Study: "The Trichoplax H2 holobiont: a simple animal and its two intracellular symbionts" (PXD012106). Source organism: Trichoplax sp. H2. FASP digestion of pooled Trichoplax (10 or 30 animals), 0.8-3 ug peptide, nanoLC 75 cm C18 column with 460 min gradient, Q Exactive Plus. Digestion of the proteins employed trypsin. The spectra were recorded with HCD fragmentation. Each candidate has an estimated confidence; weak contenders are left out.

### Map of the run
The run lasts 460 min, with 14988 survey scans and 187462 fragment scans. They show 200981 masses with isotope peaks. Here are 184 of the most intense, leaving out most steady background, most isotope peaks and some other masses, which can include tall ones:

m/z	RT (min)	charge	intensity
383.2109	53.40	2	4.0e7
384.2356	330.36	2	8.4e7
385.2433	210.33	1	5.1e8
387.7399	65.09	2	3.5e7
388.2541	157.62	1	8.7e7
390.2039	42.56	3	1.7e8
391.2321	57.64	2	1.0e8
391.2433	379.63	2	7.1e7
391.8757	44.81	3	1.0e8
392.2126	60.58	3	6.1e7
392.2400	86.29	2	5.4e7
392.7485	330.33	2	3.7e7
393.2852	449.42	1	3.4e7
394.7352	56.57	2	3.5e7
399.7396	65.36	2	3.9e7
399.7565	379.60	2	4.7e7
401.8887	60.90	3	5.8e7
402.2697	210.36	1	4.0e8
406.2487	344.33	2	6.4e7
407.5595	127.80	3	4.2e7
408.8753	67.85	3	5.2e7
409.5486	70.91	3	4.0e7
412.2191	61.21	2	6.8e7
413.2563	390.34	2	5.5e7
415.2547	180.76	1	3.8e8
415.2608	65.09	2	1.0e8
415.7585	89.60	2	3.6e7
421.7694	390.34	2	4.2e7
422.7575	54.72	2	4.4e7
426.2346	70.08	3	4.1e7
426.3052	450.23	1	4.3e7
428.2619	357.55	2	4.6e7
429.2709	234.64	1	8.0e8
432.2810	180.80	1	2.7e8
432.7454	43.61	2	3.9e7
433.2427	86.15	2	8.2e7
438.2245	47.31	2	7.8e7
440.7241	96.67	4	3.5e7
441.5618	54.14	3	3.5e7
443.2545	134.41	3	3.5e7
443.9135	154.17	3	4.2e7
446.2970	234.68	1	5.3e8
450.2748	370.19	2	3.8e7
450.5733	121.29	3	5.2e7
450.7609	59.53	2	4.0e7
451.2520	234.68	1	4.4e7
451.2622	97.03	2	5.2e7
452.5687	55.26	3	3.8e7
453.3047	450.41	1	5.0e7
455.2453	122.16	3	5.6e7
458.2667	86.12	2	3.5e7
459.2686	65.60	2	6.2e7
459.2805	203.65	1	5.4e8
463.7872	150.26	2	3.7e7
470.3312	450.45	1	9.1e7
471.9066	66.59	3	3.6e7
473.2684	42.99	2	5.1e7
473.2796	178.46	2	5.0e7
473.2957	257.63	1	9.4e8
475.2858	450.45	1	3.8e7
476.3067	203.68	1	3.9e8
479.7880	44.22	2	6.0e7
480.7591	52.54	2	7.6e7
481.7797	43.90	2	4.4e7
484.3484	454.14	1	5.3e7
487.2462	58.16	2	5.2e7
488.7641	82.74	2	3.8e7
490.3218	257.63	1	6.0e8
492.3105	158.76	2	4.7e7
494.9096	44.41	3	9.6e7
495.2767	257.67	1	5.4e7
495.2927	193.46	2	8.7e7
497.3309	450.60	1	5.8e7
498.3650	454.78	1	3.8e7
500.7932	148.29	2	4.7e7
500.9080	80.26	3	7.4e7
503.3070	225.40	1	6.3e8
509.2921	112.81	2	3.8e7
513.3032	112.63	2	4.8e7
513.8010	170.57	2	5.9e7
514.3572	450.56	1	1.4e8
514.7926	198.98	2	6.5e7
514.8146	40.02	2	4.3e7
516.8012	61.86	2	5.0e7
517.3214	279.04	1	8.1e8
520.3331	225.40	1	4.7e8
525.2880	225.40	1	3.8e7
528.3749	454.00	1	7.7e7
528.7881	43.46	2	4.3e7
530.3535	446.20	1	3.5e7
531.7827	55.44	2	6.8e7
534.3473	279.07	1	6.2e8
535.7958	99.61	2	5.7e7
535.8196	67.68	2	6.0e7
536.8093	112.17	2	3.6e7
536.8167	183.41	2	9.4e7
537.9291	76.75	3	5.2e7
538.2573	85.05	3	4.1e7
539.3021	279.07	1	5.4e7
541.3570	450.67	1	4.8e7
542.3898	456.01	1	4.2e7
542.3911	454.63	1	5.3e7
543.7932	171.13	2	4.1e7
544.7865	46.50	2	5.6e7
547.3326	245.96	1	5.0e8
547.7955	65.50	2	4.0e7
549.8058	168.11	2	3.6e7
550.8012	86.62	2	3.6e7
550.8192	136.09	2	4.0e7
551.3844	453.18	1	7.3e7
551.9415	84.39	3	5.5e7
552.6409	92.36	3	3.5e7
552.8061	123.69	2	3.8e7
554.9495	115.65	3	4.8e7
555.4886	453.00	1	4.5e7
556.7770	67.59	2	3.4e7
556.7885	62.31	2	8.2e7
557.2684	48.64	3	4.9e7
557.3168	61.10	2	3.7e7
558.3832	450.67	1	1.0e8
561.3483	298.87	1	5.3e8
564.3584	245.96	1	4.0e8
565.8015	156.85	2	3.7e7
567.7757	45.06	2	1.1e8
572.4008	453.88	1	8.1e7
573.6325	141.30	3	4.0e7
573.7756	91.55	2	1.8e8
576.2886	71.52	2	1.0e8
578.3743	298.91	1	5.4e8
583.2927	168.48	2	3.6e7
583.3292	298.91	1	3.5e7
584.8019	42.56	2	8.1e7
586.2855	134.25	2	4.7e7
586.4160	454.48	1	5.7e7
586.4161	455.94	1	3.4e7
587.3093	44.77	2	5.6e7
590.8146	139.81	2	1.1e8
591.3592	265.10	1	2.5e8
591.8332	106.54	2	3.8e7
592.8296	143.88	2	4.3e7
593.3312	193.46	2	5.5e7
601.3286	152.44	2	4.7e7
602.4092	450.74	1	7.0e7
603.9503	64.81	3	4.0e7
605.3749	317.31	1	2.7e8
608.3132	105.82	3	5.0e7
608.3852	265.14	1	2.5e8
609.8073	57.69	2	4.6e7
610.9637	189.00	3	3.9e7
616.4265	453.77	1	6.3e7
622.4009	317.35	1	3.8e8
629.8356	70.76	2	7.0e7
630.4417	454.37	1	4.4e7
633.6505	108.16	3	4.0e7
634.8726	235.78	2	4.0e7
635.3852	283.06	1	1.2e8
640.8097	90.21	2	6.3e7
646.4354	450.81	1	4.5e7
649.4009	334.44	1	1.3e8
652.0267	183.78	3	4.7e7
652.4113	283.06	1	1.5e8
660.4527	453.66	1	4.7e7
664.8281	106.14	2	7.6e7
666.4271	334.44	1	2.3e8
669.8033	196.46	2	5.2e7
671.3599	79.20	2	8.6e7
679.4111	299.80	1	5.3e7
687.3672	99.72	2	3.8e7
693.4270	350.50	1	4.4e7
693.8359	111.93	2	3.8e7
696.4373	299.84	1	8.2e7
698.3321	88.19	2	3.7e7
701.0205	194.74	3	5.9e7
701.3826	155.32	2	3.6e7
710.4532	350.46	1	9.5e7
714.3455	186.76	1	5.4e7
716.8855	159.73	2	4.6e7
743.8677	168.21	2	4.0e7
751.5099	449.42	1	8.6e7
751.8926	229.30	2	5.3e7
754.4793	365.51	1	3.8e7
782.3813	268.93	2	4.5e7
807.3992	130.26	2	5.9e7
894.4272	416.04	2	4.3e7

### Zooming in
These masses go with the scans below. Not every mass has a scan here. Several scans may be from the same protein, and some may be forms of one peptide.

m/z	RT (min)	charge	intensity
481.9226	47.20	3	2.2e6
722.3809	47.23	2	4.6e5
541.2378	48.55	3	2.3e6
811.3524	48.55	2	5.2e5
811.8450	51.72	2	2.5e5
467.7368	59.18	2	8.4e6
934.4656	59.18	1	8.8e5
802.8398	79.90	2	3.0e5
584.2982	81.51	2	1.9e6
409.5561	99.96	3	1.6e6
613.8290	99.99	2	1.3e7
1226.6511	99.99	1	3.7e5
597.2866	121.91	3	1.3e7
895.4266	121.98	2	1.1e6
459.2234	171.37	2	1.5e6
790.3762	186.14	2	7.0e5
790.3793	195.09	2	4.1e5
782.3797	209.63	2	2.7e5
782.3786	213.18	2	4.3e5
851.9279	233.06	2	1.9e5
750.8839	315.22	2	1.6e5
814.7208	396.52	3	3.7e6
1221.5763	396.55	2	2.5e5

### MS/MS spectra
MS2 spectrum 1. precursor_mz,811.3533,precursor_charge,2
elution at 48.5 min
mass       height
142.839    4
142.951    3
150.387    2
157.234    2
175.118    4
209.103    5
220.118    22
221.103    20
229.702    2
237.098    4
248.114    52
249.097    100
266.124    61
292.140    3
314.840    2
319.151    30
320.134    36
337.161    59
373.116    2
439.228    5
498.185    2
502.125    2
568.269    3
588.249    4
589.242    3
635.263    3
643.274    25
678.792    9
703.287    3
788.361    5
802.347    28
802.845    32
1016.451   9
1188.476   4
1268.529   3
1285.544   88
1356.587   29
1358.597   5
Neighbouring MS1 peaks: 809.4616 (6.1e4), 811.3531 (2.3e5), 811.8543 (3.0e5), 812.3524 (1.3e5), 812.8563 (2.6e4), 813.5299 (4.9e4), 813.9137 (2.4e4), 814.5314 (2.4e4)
Plausible peptides:
- QHAPGDNNGYEYTR (confident, 99%)
Peak labels: y1 (175.118) | internal HA (209.103) | b2-H2O (248.114) | b2-NH3 (249.097) | b2 (266.124) | b3-H2O (319.151) | b3-NH3 (320.134) | b3 (337.161) | y3 (439.228) | y4 (568.269) | b6-H2O (588.249) | b6-NH3 (589.242) | y11^2 (643.274) | y12^2 (678.792) | b7-NH3 (703.287) | y6 (788.361) | precursor-H2O^2 (802.347) | precursor-NH3^2 (802.845) | y8 (1016.451) | y10 (1188.476) | y11-NH3 (1268.529) | y11 (1285.544) | y12 (1356.587)

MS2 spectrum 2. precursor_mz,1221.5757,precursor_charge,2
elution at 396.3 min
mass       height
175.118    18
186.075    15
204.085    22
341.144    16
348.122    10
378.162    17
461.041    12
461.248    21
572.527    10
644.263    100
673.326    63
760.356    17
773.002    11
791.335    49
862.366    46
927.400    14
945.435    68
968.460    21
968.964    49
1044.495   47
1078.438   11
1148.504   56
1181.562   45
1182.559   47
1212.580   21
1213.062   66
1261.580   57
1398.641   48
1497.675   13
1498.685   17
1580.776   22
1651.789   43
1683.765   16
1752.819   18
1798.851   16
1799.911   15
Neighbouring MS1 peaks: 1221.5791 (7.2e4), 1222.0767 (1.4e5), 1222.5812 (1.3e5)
Plausible peptides:
- (+42.01)-STFEHFATNAIHVGQSPDQWK (confident, 99%)
Peak labels: internal PDQ (341.144) | b3 (378.162) | y3 (461.248) | b5 (644.263) | y5 (673.326) | y6 (760.356) | b6 (791.335) | b7 (862.366) | y8 (945.435) | y17^2 (968.460) | y9 (1044.495) | b10 (1148.504) | y10 (1181.562) | y10 isotope (1182.559) | precursor-H2O^2 (1212.580) | precursor-NH3^2 (1213.062) | b11 (1261.580) | b12 (1398.641) | b13 (1497.675) | b13 isotope (1498.685) | y14 (1580.776) | y15 (1651.789) | b16-NH3 (1752.819) | y16 (1798.851)

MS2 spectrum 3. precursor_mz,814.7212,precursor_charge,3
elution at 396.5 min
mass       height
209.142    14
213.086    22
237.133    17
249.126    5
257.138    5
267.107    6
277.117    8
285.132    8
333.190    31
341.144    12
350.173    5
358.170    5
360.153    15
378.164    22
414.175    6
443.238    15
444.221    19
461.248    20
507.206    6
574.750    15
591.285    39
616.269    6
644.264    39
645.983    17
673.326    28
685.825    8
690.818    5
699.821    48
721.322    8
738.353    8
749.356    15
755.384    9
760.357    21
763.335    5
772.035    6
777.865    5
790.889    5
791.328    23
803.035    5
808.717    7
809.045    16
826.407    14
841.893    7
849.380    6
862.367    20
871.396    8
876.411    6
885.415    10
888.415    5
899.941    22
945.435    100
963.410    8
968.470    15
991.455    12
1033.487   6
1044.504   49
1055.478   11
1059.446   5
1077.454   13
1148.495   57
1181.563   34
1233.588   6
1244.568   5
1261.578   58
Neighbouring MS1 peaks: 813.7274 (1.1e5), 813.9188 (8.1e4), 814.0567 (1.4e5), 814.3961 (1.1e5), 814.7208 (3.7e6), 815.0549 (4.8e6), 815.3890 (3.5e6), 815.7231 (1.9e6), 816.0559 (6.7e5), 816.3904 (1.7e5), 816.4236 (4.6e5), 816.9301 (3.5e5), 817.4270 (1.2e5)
The same neutral mass as scan 2, at another charge and at about the same time. The peaks in common include scan 2's b11, y3, y5, y6, y8, y9, y10 and y17^2.
Plausible peptides:
- (+42.01)-STFEHFATNAIHVGQSPDQWK (confident, 99%)
Peak labels: b2-H2O (213.086) | internal HV (237.133) | internal HF-CO (257.138) | internal EH (267.107) | internal FE (277.117) | internal HF (285.132) | y2 (333.190) | internal PDQ (341.144) | a3 (350.173) | internal ATNA (358.170) | b3-H2O (360.153) | b3 (378.164) | internal FEH (414.175) | y3-H2O (443.238) | y3-NH3 (444.221) | y3 (461.248) | b4 (507.206) | b10^2 (574.750) | y10^2 (591.285) | a5 (616.269) | b5 (644.264) | y5 (673.326) | b12-H2O^2 (690.818) | b12^2 (699.821) | b13^2 (749.356) | y6 (760.357) | a6 (763.335) | b14^2 (777.865) | y14^2 (790.889) | b6 (791.328) | precursor-H2O^3 (808.717) | precursor-NH3^3 (809.045) | y15^2 (826.407) | b15^2 (841.893) | b7 (862.367) | y7-NH3 (871.396) | b16-H2O^2 (876.411) | b16^2 (885.415) | y7 (888.415) | y16^2 (899.941) | y8 (945.435) | b8 (963.410) | y17^2 (968.470) | b18^2 (991.455) | y9 (1044.504) | b19^2 (1055.478) | b9-H2O (1059.446) | b9 (1077.454) | b10 (1148.495) | y10 (1181.563) | a11 (1233.588) | b11 (1261.578)

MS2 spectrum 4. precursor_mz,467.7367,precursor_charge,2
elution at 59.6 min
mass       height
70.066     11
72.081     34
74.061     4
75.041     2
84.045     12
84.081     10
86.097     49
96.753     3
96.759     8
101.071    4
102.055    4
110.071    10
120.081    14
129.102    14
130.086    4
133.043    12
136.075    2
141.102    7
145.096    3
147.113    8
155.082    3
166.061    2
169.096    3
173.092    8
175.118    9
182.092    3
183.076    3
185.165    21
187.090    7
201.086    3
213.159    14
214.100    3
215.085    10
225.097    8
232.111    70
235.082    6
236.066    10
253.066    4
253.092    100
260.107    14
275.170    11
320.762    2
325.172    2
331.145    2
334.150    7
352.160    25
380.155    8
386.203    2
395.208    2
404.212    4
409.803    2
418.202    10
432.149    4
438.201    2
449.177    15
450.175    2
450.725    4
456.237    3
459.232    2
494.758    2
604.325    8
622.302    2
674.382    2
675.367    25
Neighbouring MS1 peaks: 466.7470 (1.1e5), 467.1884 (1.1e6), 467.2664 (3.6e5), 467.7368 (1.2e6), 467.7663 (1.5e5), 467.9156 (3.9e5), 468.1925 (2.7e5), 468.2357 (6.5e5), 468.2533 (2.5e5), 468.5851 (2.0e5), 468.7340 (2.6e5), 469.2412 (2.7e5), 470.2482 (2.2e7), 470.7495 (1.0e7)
Plausible peptides:
- C(+57.02)VASLEGAK (confident, 98%)
Peak labels: Imm-V (72.081) | Imm-E-H2O (84.045) | Imm-K-NH3 (84.081) | Imm-L/I (86.097) | Imm-E (102.055) | y1-H2O (129.102) | y1-NH3 (130.086) | a1 (133.043) | y1 (147.113) | a2 (232.111) | b2 (260.107) | y3 (275.170) | b3 (331.145) | y4-H2O (386.203) | y4 (404.212) | precursor-NH3^2 (459.232) | y6 (604.325) | y7 (675.367)

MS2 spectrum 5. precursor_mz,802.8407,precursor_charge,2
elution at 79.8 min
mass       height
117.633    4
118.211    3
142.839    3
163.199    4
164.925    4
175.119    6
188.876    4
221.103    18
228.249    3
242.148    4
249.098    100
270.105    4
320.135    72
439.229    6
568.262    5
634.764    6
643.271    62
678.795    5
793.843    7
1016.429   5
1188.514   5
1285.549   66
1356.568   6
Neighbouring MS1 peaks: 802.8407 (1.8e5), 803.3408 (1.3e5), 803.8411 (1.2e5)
Relative to scan 1, the neutral mass is about 17.03 Da lighter. The peaks in common include scan 1's y1, y3, y4, y8, y11, y11^2, y12 and y12^2. Moved by the same mass: that scan's b2 to 249.098, b3 to 320.135.
Plausible peptides:
- (-17.03)-QHAPGDNNGYEYTR (confident, 99%)
Peak labels: y1 (175.119) | a2 (221.103) | b2 (249.098) | internal PGD (270.105) | b3 (320.135) | y3 (439.229) | y4 (568.262) | y11-NH3^2 (634.764) | y11^2 (643.271) | y12^2 (678.795) | precursor-H2O^2 (793.843) | y8 (1016.429) | y10 (1188.514) | y11 (1285.549) | y12 (1356.568)

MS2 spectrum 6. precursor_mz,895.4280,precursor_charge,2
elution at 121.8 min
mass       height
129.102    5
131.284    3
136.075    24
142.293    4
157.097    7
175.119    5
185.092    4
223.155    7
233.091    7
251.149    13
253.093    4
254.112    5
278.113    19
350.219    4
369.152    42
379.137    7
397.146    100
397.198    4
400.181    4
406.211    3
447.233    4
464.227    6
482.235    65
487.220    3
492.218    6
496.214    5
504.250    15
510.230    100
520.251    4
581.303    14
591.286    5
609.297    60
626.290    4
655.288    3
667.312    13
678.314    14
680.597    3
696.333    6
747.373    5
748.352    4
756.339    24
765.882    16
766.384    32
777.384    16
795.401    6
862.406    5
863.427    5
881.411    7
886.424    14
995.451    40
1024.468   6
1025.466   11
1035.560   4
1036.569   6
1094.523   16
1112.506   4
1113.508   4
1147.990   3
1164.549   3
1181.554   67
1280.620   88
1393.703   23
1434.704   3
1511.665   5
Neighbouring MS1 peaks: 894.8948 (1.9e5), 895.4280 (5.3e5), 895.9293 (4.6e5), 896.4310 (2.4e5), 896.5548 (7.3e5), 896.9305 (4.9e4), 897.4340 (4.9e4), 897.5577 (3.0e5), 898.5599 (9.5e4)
Plausible peptides:
- SGDHIVSVNDVYGGTNR (confident, 99%)
Peak labels: Imm-Y (136.075) | y1 (175.119) | internal HI-CO (223.155) | internal HI (251.149) | internal DH (253.093) | internal YGG (278.113) | internal HIV (350.219) | a4 (369.152) | b4-H2O (379.137) | b4 (397.146) | y4 (447.233) | a5 (482.235) | y5-NH3 (487.220) | b5-H2O (492.218) | y5 (504.250) | b5 (510.230) | a6 (581.303) | y11^2 (591.286) | b6 (609.297) | y6 (667.312) | b7-H2O (678.314) | b7 (696.333) | y14^2 (765.882) | y7 (766.384) | b8-H2O (777.384) | b8 (795.401) | y8 (881.411) | precursor-H2O^2 (886.424) | y9 (995.451) | b10 (1024.468) | y10 (1094.523) | y11 (1181.554) | y12 (1280.620) | y13 (1393.703)

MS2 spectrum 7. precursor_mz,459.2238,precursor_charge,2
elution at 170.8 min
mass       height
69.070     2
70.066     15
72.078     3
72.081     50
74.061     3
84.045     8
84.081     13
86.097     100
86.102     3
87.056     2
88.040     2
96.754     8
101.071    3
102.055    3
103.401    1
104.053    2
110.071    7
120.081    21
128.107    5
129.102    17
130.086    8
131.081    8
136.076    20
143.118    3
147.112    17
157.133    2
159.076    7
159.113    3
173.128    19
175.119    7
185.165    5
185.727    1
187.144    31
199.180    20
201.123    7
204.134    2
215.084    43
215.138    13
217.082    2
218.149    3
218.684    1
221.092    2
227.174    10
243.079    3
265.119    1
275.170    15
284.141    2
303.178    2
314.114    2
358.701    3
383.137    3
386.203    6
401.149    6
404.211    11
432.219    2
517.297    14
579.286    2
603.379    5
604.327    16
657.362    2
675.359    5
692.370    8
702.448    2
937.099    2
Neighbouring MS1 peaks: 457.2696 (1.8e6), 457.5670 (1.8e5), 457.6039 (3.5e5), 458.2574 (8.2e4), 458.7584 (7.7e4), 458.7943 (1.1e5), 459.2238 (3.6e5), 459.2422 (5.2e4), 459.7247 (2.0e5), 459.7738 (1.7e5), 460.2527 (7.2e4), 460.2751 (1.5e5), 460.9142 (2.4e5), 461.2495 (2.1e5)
Against scan 4, the neutral mass is about 17.03 Da lighter. Recurring here: that scan's y1, y3, y4, y6 and y7. Moved by the same mass: that scan's b2 to 243.079, b3 to 314.114.
Plausible peptides:
- C(+39.99)VASLEGAK (likely, 75%)
Peak labels: Imm-V (72.081) | Imm-E-H2O (84.045) | Imm-K-NH3 (84.081) | Imm-L/I (86.097) | Imm-E (102.055) | y1-H2O (129.102) | y1-NH3 (130.086) | internal AS-CO (131.081) | y1 (147.112) | internal AS (159.076) | y2-NH3 (201.123) | a2 (215.084) | y2 (218.149) | b2 (243.079) | y3 (275.170) | b3 (314.114) | b4-H2O (383.137) | y4-H2O (386.203) | b4 (401.149) | y4 (404.211) | y5 (517.297) | y6 (604.327) | y7 (675.359)

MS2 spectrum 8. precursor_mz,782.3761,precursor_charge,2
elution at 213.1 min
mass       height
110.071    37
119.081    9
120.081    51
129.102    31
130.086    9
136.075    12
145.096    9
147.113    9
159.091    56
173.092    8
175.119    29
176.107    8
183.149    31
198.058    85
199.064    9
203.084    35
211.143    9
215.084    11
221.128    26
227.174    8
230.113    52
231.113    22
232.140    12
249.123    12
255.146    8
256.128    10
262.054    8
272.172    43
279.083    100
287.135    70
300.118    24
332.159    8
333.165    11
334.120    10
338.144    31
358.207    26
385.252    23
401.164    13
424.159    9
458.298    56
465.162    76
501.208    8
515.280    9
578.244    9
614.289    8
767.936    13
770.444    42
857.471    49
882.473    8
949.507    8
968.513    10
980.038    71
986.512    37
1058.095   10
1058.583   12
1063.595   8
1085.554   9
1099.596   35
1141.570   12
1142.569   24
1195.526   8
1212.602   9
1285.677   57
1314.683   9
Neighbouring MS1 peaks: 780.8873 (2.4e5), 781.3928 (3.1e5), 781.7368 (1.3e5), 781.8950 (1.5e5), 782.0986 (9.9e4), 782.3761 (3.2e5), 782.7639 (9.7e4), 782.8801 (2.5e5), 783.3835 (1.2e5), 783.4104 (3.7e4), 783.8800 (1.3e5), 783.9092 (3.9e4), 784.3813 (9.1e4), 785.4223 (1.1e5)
Plausible peptides:
- MM(+15.99)WLESPTNPTLK (possible, 60%)
- M(+15.99)MWLESPTNPTLK (unlikely, 30%)
Peak labels (top candidate): y1-H2O (129.102) | y1-NH3 (130.086) | y1 (147.113) | Imm-W (159.091) | b2-CH4SO (215.084) | b2 (279.083) | b3-CH4SO (401.164) | y4 (458.298) | b3 (465.162) | b4 (578.244) | y7 (770.444) | y8 (857.471) | y9 (986.512) | y10 (1099.596) | y11 (1285.677)

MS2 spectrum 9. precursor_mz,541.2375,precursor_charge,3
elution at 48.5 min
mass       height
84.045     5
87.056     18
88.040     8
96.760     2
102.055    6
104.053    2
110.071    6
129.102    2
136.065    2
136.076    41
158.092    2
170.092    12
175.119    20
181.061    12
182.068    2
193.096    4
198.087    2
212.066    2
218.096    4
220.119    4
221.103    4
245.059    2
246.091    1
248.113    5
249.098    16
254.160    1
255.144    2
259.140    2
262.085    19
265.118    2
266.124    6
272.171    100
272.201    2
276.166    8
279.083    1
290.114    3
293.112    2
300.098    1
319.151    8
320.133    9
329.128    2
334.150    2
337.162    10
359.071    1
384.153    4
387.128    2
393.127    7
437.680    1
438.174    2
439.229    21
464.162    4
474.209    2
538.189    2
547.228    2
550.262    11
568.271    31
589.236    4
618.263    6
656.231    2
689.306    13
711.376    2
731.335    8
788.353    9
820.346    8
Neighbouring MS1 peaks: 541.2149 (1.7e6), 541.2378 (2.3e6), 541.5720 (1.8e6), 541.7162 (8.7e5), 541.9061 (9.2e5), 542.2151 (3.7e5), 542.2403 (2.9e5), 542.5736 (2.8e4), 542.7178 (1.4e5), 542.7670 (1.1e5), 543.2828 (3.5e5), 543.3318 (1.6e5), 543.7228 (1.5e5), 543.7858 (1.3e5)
The same neutral mass as scan 1, in a different charge state and at about the same time. The peaks in common include that scan's b2, b3, y1, y3, y4 and y6.
Plausible peptides:
- QHAPGDNNGYEYTR (confident, 99%)
Peak labels: Imm-E-H2O (84.045) | Imm-N (87.056) | Imm-D (88.040) | Imm-E (102.055) | Imm-H (110.071) | Imm-Y (136.076) | y1-NH3 (158.092) | y1 (175.119) | y3^2 (220.119) | b2-H2O (248.113) | b2-NH3 (249.098) | y2-NH3 (259.140) | internal YT (265.118) | b2 (266.124) | y2 (276.166) | internal YE (293.112) | b3-H2O (319.151) | b3-NH3 (320.133) | b3 (337.162) | internal PGDN (384.153) | y3 (439.229) | b5-NH3 (474.209) | y4-H2O (550.262) | y4 (568.271) | b6-NH3 (589.236) | y5 (731.335) | y6 (788.353)
Looks chimeric with: NM(+15.99)MAAC(+57.02)DPR/2 at m/z 541.22, with b2 (262.085) | y2 (272.171) | b3 (393.127) | b4 (464.162) | y4 (547.228) | y5 (618.263) | y6 (689.306) | y7 (820.346)

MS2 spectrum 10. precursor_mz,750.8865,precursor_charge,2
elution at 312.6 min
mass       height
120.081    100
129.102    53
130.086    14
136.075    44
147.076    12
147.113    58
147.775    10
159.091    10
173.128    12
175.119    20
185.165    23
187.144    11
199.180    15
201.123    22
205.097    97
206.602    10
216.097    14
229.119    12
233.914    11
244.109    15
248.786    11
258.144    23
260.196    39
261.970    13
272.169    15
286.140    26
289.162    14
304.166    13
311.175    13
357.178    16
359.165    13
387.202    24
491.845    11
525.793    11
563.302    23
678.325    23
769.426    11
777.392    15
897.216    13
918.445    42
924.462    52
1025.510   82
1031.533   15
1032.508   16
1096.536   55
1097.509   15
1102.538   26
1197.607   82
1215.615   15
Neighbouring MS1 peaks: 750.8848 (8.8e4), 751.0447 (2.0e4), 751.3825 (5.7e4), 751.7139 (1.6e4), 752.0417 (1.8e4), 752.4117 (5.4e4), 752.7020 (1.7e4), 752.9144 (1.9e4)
Plausible peptides:
- FGVTATFVDTSDLK (confident, 99%)
Peak labels: Imm-F (120.081) | y1-H2O (129.102) | y1-NH3 (130.086) | y1 (147.113) | internal VT-CO (173.128) | internal VT (201.123) | b2 (205.097) | internal DL (229.119) | internal GVT (258.144) | y2 (260.196) | b3 (304.166) | b4-H2O (387.202) | y5 (563.302) | y6 (678.325) | y7 (777.392) | y8 (924.462) | y9 (1025.510) | y10 (1096.536) | y11 (1197.607)

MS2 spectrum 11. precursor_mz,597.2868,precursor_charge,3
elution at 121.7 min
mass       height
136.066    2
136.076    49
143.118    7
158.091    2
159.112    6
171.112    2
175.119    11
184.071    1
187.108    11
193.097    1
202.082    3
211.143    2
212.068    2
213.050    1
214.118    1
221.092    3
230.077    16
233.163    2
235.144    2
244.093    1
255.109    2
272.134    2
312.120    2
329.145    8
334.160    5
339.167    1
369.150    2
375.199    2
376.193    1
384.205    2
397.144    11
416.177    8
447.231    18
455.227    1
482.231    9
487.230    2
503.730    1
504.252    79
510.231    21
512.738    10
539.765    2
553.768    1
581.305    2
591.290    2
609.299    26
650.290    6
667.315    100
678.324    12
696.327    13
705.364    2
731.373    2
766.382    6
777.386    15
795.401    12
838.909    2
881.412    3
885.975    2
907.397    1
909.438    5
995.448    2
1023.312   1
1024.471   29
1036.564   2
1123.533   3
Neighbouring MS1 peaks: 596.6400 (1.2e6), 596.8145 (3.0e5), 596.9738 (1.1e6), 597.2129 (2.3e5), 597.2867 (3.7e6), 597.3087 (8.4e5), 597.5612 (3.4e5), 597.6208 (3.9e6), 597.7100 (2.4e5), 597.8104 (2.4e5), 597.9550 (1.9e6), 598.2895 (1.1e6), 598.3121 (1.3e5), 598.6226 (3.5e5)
Same neutral mass as scan 6, in a different charge state and at about the same time. Shared peaks include that scan's y1, y4, y5, y6, y7, y8, y9 and y11^2.
Plausible peptides:
- SGDHIVSVNDVYGGTNR (confident, 99%)
Peak labels: Imm-Y (136.076) | y1-NH3 (158.091) | internal VS-CO (159.112) | y1 (175.119) | internal VS (187.108) | internal YG-CO (193.097) | internal ND-CO (202.082) | internal VN (214.118) | internal YG (221.092) | internal ND (230.077) | y2-NH3 (272.134) | internal VND (329.145) | y6^2 (334.160) | a4 (369.150) | b4 (397.144) | internal SVND (416.177) | y4 (447.231) | b9^2 (455.227) | y5-NH3 (487.230) | b10-H2O^2 (503.730) | y5 (504.252) | b5 (510.231) | b10^2 (512.738) | b11-NH3^2 (553.768) | a6 (581.305) | y11^2 (591.290) | b6 (609.299) | y6-NH3 (650.290) | y6 (667.315) | b7-H2O (678.324) | b7 (696.327) | y7 (766.382) | b8-H2O (777.386) | b8 (795.401) | y8 (881.412) | b9 (909.438) | y9 (995.448) | b10 (1024.471) | b11 (1123.533)

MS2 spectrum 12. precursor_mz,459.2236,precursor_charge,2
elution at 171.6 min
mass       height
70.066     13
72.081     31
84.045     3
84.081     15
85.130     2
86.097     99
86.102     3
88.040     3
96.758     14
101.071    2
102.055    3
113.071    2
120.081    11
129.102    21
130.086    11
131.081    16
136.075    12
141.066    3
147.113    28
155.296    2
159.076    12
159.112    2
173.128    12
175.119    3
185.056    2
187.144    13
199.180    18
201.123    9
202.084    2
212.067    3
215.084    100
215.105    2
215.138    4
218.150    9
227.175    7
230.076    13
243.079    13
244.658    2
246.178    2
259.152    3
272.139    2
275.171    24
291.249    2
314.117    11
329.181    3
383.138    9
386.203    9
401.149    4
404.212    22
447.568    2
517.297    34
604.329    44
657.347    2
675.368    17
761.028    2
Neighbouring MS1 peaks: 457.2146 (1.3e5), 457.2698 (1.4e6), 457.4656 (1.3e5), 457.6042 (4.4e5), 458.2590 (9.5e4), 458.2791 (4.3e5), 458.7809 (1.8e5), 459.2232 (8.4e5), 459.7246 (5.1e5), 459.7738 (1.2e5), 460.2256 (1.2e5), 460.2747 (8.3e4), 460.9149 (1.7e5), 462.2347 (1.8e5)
Against scan 4, this peptide measures about 17.03 Da lighter. Recurring here: scan 4's y1, y3, y4, y6 and y7. Shifted by that mass: scan 4's b2 to 243.079, b3 to 314.117.
Plausible peptides:
- C(+39.99)VASLEGAK (likely, 75%)
Peak labels: Imm-V (72.081) | Imm-E-H2O (84.045) | Imm-K-NH3 (84.081) | Imm-L/I (86.097) | Imm-E (102.055) | y1-H2O (129.102) | y1-NH3 (130.086) | internal AS-CO (131.081) | internal AS-H2O (141.066) | y1 (147.113) | internal AS (159.076) | y2-NH3 (201.123) | a2 (215.084) | y2 (218.150) | b2 (243.079) | y5^2 (259.152) | y3 (275.171) | b3 (314.117) | y7-H2O^2 (329.181) | b4-H2O (383.138) | y4-H2O (386.203) | b4 (401.149) | y4 (404.212) | y5 (517.297) | y6 (604.329) | y7 (675.368)

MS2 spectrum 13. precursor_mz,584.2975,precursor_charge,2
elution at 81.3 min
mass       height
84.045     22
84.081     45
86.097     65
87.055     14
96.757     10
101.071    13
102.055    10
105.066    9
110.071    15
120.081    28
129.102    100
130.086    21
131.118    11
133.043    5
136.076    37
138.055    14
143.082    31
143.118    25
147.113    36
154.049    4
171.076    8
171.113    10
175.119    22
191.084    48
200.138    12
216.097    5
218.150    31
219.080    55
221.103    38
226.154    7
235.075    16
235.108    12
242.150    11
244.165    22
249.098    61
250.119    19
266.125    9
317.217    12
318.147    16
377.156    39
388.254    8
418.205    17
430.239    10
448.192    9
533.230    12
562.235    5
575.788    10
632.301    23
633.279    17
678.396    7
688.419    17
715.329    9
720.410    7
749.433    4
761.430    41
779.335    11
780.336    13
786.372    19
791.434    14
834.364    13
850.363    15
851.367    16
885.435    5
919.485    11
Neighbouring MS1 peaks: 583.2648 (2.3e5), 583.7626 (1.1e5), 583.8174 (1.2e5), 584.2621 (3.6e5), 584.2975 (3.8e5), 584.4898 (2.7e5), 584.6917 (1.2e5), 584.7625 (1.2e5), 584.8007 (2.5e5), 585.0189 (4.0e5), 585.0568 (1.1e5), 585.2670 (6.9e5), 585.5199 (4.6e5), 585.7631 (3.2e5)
Plausible peptides:
- (-17.03)-QHQANAFAVAK (confident, 99%)
Peak labels: a1 (84.045) | Imm-K-NH3 (84.081) | Imm-N (87.055) | Imm-Q (101.071) | Imm-H (110.071) | Imm-F (120.081) | y1-H2O (129.102) | y1-NH3 (130.086) | y1 (147.113) | y2-H2O (200.138) | y2 (218.150) | a2 (221.103) | internal AVA (242.150) | b2 (249.098) | y3 (317.217) | b3 (377.156) | y4 (388.254) | b4 (448.192) | b5 (562.235) | precursor-NH3^2 (575.788) | b6 (633.279) | y7 (720.410) | b7 (780.336) | y8 (791.434) | b8-NH3 (834.364) | b8 (851.367) | y9 (919.485)
Looks chimeric with: SMVAM(+15.99)VDQDR/2 at m/z 584.26, with y1 (175.119) | b2 (219.080) | b3 (318.147) | y3 (418.205) | y4 (533.230) | y5 (632.301) | y6 (779.335) | y7 (850.363)

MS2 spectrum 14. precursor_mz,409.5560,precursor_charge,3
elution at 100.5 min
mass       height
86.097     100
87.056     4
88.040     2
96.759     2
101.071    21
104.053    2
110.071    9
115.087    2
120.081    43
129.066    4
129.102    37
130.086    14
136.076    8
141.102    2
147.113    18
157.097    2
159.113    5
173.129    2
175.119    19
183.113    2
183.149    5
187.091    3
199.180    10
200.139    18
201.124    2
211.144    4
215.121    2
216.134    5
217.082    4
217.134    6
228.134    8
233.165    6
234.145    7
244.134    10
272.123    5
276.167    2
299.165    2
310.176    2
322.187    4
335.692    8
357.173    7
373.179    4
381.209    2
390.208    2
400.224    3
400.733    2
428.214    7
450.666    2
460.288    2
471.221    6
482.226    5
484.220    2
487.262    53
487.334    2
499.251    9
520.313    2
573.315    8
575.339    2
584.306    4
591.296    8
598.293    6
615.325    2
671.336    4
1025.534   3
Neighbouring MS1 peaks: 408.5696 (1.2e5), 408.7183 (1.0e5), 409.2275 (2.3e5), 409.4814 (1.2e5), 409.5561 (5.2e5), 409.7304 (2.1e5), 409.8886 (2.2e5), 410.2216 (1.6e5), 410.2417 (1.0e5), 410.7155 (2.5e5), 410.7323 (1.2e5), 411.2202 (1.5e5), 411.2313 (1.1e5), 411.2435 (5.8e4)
Plausible peptides:
- NIEAAIQPNTR (confident, 99%)
Peak labels: Imm-L/I (86.097) | a1 (87.056) | Imm-Q (101.071) | y1 (175.119) | a2 (200.139) | b2 (228.134) | y4^2 (244.134) | internal EAA (272.123) | y2 (276.167) | b3 (357.173) | y3-NH3 (373.179) | y3 (390.208) | y7^2 (400.224) | b4 (428.214) | b5-NH3 (482.226) | y4 (487.262) | b5 (499.251) | y5-NH3 (598.293) | y5 (615.325)

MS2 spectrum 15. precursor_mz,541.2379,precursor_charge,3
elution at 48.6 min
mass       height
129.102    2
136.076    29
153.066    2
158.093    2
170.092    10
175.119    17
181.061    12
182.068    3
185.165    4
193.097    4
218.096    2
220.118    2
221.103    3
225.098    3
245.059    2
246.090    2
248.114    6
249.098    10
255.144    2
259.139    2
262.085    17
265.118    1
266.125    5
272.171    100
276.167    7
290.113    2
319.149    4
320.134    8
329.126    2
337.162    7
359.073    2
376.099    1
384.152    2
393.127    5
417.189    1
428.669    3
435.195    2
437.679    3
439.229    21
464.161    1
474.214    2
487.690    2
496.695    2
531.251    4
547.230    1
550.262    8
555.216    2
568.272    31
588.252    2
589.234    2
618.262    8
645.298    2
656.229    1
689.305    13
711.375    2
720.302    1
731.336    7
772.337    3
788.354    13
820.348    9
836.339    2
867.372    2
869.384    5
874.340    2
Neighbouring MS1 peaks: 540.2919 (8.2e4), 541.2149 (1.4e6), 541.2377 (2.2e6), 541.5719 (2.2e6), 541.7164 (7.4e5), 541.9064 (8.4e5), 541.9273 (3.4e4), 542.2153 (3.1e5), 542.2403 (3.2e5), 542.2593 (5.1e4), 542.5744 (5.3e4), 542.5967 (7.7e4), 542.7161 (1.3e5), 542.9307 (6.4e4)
Same neutral mass as scan 1, in a different charge state and at about the same time. Shared peaks include that scan's b2, b3, y1, y3, y4 and y6.
Plausible peptides:
- QHAPGDNNGYEYTR (confident, 99%)
Peak labels: Imm-Y (136.076) | y1-NH3 (158.093) | y1 (175.119) | y3^2 (220.118) | b2-H2O (248.114) | b2-NH3 (249.098) | y2-NH3 (259.139) | internal YT (265.118) | b2 (266.125) | y2 (276.167) | b3-H2O (319.149) | b3-NH3 (320.134) | b3 (337.162) | internal PGDN (384.152) | b4-NH3 (417.189) | b9-NH3^2 (437.679) | y3 (439.229) | b5-NH3 (474.214) | y4-H2O (550.262) | internal PGDNNG (555.216) | y4 (568.272) | b6-H2O (588.252) | b6-NH3 (589.234) | b7 (720.302) | y5 (731.336) | y6 (788.354) | b9-NH3 (874.340)
Looks chimeric with: NM(+15.99)MAAC(+57.02)DPR/2 at m/z 541.22, with b2 (262.085) | y2 (272.171) | b3 (393.127) | b4 (464.161) | y4 (547.230) | y5 (618.262) | y6 (689.305) | y7 (820.348)

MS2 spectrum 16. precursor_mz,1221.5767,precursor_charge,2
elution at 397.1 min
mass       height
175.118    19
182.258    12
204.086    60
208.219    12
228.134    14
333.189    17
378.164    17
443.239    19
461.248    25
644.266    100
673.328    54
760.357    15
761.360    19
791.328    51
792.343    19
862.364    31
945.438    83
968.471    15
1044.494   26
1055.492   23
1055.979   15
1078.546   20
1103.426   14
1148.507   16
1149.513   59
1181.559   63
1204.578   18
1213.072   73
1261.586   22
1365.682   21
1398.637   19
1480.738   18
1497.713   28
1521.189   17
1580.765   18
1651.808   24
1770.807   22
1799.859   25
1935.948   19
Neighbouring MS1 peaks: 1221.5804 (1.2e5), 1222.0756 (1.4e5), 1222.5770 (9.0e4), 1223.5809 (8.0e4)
The same precursor as scan 2. Recurring here: scan 2's y5, y6, y8, y9, y10, y14, y15 and y17^2.
Plausible peptides:
- (+42.01)-STFEHFATNAIHVGQSPDQWK (confident, 99%)
Peak labels: y2 (333.189) | b3 (378.164) | y3-H2O (443.239) | y3 (461.248) | b5 (644.266) | y5 (673.328) | y6 (760.357) | b6 (791.328) | b7 (862.364) | y8 (945.438) | y17^2 (968.471) | y9 (1044.494) | b19^2 (1055.492) | b10 (1148.507) | y10 (1181.559) | precursor-NH3^2 (1213.072) | b11 (1261.586) | y12 (1365.682) | b12 (1398.637) | b13 (1497.713) | y14 (1580.765) | y15 (1651.808) | y17 (1935.948)

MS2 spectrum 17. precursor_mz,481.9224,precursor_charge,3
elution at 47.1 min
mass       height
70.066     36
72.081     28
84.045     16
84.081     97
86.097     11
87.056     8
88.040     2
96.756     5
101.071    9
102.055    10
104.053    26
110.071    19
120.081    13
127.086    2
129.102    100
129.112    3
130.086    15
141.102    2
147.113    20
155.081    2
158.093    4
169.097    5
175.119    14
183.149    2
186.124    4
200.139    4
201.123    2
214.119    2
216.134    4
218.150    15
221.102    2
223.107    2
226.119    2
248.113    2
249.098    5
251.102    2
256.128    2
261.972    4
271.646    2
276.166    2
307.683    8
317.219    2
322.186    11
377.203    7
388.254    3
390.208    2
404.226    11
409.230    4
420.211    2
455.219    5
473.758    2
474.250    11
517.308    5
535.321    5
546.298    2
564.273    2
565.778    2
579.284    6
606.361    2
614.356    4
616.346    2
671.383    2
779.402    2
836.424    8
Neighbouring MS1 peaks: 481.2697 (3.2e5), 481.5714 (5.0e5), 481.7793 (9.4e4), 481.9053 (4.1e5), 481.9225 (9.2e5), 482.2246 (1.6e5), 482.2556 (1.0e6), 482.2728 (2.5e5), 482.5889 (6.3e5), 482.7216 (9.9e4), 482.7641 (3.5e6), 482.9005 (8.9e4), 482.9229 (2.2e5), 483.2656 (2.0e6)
Compared with scan 13, this peptide measures about 276.16 Da heavier. Shared peaks include scan 13's y1, y2, y3 and y4.
Plausible peptides:
- MKQHQANAFAVAK (confident, 99%)
Peak labels: Imm-V (72.081) | Imm-Q-NH3 (84.045) | Imm-K-NH3 (84.081) | Imm-N (87.056) | Imm-Q (101.071) | Imm-M (104.053) | Imm-H (110.071) | Imm-F (120.081) | y1-H2O (129.102) | y1-NH3 (130.086) | y1 (147.113) | y2-H2O (200.139) | y2-NH3 (201.123) | y2 (218.150) | y3 (317.219) | y4 (388.254) | b8^2 (455.219) | y5 (535.321) | b10^2 (564.273) | y6 (606.361)

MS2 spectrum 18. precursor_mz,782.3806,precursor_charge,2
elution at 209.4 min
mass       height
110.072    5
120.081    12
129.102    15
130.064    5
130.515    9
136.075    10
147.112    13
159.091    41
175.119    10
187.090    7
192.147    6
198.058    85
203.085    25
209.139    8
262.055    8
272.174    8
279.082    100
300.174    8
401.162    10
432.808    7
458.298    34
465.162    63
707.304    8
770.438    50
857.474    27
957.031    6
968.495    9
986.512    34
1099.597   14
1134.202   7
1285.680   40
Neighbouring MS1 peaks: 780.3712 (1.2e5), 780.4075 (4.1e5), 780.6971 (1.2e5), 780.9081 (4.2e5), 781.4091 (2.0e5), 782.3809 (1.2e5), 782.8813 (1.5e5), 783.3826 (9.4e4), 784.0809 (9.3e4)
Plausible peptides:
- MM(+15.99)WLESPTNPTLK (likely, 75%)
- M(+15.99)MWLESPTNPTLK (unlikely, 20%)
Peak labels (top candidate): y1-H2O (129.102) | y1 (147.112) | Imm-W (159.091) | b2 (279.082) | b3-CH4SO (401.162) | y4 (458.298) | b3 (465.162) | y7 (770.438) | y8 (857.474) | y9-H2O (968.495) | y9 (986.512) | y10 (1099.597) | y11 (1285.680)

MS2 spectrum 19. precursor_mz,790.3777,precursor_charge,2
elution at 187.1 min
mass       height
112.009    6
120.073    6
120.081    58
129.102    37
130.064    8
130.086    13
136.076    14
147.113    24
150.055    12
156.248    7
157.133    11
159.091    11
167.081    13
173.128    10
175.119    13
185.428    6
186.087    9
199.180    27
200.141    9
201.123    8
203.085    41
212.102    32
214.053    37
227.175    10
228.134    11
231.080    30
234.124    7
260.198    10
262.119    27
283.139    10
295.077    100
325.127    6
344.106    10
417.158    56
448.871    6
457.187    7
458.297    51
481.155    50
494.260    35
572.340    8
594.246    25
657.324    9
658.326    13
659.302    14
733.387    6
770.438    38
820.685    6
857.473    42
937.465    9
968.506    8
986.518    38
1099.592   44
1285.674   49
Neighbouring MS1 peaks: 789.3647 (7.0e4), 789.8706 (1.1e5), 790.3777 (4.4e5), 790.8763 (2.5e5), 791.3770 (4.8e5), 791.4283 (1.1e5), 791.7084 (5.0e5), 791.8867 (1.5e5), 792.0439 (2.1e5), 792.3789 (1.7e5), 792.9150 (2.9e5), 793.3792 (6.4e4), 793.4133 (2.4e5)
Plausible peptides:
- M(+15.99)M(+15.99)WLESPTNPTLK (confident, 99%)
Peak labels: y1-H2O (129.102) | y1-NH3 (130.086) | y1 (147.113) | Imm-W (159.091) | internal NP (212.102) | b2-CH4SO (231.080) | y2 (260.198) | b2 (295.077) | b3-CH4SO (417.158) | y4 (458.297) | b3 (481.155) | y5 (572.340) | b4 (594.246) | y7 (770.438) | y8 (857.473) | y9-H2O (968.506) | y9 (986.518) | y10 (1099.592) | y11 (1285.674)

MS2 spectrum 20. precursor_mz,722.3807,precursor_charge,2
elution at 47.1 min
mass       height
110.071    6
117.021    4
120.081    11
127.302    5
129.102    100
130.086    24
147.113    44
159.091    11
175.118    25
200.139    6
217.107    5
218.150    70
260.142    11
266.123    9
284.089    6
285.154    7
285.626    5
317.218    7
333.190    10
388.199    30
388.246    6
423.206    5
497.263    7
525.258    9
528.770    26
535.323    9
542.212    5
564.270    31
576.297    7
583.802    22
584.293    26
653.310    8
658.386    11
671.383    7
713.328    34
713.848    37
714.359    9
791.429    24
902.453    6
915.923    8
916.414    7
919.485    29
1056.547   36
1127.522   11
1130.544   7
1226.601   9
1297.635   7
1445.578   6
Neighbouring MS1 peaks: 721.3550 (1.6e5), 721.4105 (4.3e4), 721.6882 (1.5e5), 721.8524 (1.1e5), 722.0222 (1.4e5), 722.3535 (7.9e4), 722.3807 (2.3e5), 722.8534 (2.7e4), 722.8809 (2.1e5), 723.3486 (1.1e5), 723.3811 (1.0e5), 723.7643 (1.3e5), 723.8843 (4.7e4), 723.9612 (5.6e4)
The same neutral mass as scan 17, in a different charge state and at about the same time. The peaks in common include that scan's b10^2, y1, y2, y3, y4 and y5.
Plausible peptides:
- MKQHQANAFAVAK (confident, 99%)
Peak labels: Imm-H (110.071) | Imm-F (120.081) | y1-H2O (129.102) | y1-NH3 (130.086) | y1 (147.113) | y2-H2O (200.139) | y2 (218.150) | b2 (260.142) | internal QH (266.123) | y3 (317.218) | b3 (388.199) | y4 (388.246) | a4 (497.263) | b4 (525.258) | y10^2 (528.770) | y5 (535.323) | b10^2 (564.270) | y11-NH3^2 (584.293) | b5 (653.310) | precursor-NH3^2 (713.848) | y8 (791.429) | y9-NH3 (902.453) | y9 (919.485) | y10 (1056.547) | b10 (1127.522) | b11 (1226.601) | b12 (1297.635)

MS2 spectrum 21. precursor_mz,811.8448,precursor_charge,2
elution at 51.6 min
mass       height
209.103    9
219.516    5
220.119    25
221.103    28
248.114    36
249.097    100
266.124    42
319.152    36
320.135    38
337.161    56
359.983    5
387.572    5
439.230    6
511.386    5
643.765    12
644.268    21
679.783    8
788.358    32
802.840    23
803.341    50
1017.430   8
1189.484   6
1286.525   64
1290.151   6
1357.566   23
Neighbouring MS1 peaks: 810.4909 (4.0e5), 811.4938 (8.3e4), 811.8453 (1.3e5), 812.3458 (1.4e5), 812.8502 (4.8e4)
Compared with scan 1, this peptide measures about 0.98 Da heavier. The peaks in common include that scan's b2, b3, y3 and y6. Moved by the same mass, divided by the ion's charge: scan 1's y8 to 1017.430, y10 to 1189.484, y11 to 1286.525, y11^2 to 643.765, y12 to 1357.566.
Plausible peptides:
- QHAPGDNN(+0.98)GYEYTR (likely, 80%)
- QHAPGDN(+0.98)NGYEYTR (unlikely, 5%)
Peak labels (top candidate): internal HA (209.103) | b2-H2O (248.114) | b2-NH3 (249.097) | b2 (266.124) | b3-H2O (319.152) | b3-NH3 (320.135) | b3 (337.161) | y3 (439.230) | y11^2 (643.765) | y6 (788.358) | precursor-H2O^2 (802.840) | precursor-NH3^2 (803.341) | y8 (1017.430) | y10 (1189.484) | y11 (1286.525) | y12 (1357.566)

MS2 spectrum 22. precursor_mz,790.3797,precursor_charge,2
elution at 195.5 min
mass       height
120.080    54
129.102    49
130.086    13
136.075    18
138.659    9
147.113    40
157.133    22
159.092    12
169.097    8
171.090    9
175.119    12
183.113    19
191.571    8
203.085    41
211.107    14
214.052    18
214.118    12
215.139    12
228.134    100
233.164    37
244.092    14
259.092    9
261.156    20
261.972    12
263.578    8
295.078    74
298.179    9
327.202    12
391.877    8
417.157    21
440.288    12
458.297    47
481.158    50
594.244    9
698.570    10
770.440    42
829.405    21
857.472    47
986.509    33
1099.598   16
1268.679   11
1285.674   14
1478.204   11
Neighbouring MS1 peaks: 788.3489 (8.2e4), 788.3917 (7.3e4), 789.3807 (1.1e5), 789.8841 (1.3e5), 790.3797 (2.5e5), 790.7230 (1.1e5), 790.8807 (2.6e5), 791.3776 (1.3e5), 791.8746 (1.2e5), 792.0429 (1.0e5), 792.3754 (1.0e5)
Same precursor as scan 19, but 8 min later. Shared peaks include that scan's b4, y1, y4, y7, y8, y9, y10 and y11.
Plausible peptides:
- M(+15.99)M(+15.99)WLESPTNPTLK (confident, 99%)
Peak labels: y1-H2O (129.102) | y1-NH3 (130.086) | y1 (147.113) | Imm-W (159.092) | internal TL (215.139) | b2 (295.078) | b3-CH4SO (417.157) | y4-H2O (440.288) | y4 (458.297) | b3 (481.158) | b4 (594.244) | y7 (770.440) | y8 (857.472) | y9 (986.509) | y10 (1099.598) | y11 (1285.674)

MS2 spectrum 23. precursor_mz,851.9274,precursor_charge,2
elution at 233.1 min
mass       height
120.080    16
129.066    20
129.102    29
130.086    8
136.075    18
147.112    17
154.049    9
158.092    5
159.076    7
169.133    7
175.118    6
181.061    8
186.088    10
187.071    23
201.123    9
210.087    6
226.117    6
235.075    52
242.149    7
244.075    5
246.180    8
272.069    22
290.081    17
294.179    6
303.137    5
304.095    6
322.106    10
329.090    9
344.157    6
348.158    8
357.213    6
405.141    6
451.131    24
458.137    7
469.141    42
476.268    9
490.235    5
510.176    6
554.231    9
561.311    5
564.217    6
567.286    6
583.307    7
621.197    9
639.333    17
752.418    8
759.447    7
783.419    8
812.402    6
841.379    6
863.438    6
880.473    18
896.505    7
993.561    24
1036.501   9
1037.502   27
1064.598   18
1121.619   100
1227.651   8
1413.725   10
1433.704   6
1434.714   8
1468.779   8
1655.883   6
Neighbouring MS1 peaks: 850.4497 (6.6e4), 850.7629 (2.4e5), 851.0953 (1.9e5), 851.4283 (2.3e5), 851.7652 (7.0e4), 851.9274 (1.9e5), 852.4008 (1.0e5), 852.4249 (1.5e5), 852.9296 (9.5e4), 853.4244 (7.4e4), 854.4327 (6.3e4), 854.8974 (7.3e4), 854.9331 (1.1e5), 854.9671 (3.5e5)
Plausible peptides:
- SM(+15.99)SM(+15.99)IPQISLSTTFK (confident, 99%)
Peak labels: Imm-F (120.080) | y1-H2O (129.102) | y1-NH3 (130.086) | y1 (147.112) | b2 (235.075) | y2 (294.179) | b3-H2O (304.095) | b3 (322.106) | internal SM(+15.99)I (348.158) | b4-CH4SO (405.141) | b4-H2O (451.131) | b4 (469.141) | y10^2 (561.311) | b5-H2O (564.217) | y5 (583.307) | y7 (783.419) | y8 (896.505) | y10 (1121.619) | y13 (1468.779)

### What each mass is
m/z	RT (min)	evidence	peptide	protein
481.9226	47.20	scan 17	MKQHQANAFAVAK	cystathionine gamma-lyase (B3S3W7)
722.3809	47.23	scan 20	MKQHQANAFAVAK	cystathionine gamma-lyase (B3S3W7)
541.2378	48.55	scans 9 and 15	QHAPGDNNGYEYTR	cystathionine gamma-lyase (B3S3W7)
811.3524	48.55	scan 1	QHAPGDNNGYEYTR	cystathionine gamma-lyase (B3S3W7)
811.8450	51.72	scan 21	QHAPGDNN(+0.98)GYEYTR (site uncertain)	cystathionine gamma-lyase (B3S3W7)
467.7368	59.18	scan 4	C(+57.02)VASLEGAK	cystathionine gamma-lyase (B3S3W7)
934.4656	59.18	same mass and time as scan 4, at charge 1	C(+57.02)VASLEGAK	cystathionine gamma-lyase (B3S3W7)
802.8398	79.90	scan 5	(-17.03)-QHAPGDNNGYEYTR	cystathionine gamma-lyase (B3S3W7)
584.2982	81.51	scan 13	(-17.03)-QHQANAFAVAK	cystathionine gamma-lyase (B3S3W7)
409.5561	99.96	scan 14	NIEAAIQPNTR	cystathionine gamma-lyase (B3S3W7)
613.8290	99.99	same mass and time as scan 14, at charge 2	NIEAAIQPNTR	cystathionine gamma-lyase (B3S3W7)
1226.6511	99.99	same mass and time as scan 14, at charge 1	NIEAAIQPNTR	cystathionine gamma-lyase (B3S3W7)
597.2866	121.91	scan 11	SGDHIVSVNDVYGGTNR	cystathionine gamma-lyase (B3S3W7)
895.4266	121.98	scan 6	SGDHIVSVNDVYGGTNR	cystathionine gamma-lyase (B3S3W7)
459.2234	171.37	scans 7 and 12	C(+39.99)VASLEGAK (uncertain)	cystathionine gamma-lyase (B3S3W7), if the peptide is right
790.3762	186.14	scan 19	M(+15.99)M(+15.99)WLESPTNPTLK	cystathionine gamma-lyase (B3S3W7)
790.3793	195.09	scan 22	M(+15.99)M(+15.99)WLESPTNPTLK	cystathionine gamma-lyase (B3S3W7)
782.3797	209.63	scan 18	MM(+15.99)WLESPTNPTLK (site uncertain)	cystathionine gamma-lyase (B3S3W7)
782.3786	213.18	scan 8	MM(+15.99)WLESPTNPTLK (site uncertain)	cystathionine gamma-lyase (B3S3W7)
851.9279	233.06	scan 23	SM(+15.99)SM(+15.99)IPQISLSTTFK	cystathionine gamma-lyase (B3S3W7)
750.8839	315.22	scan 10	FGVTATFVDTSDLK	cystathionine gamma-lyase (B3S3W7)
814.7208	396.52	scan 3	(+42.01)-STFEHFATNAIHVGQSPDQWK	cystathionine gamma-lyase (B3S3W7)
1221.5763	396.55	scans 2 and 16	(+42.01)-STFEHFATNAIHVGQSPDQWK	cystathionine gamma-lyase (B3S3W7)

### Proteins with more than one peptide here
- Scans 1, 2, 3, 4, 5, 6, 8, 9, 10, 11, 13, 14, 15, 16, 17, 18, 19, 20, 21, 22 and 23: 10 peptides of cystathionine gamma-lyase (TRIADDRAFT_36312, B3S3W7, Trichoplax adhaerens). These scans cover residues 2-51, 63-71, 92-108, 117-154 and 255-267 of its 390 residues. Scans 7 and 12 may belong here too.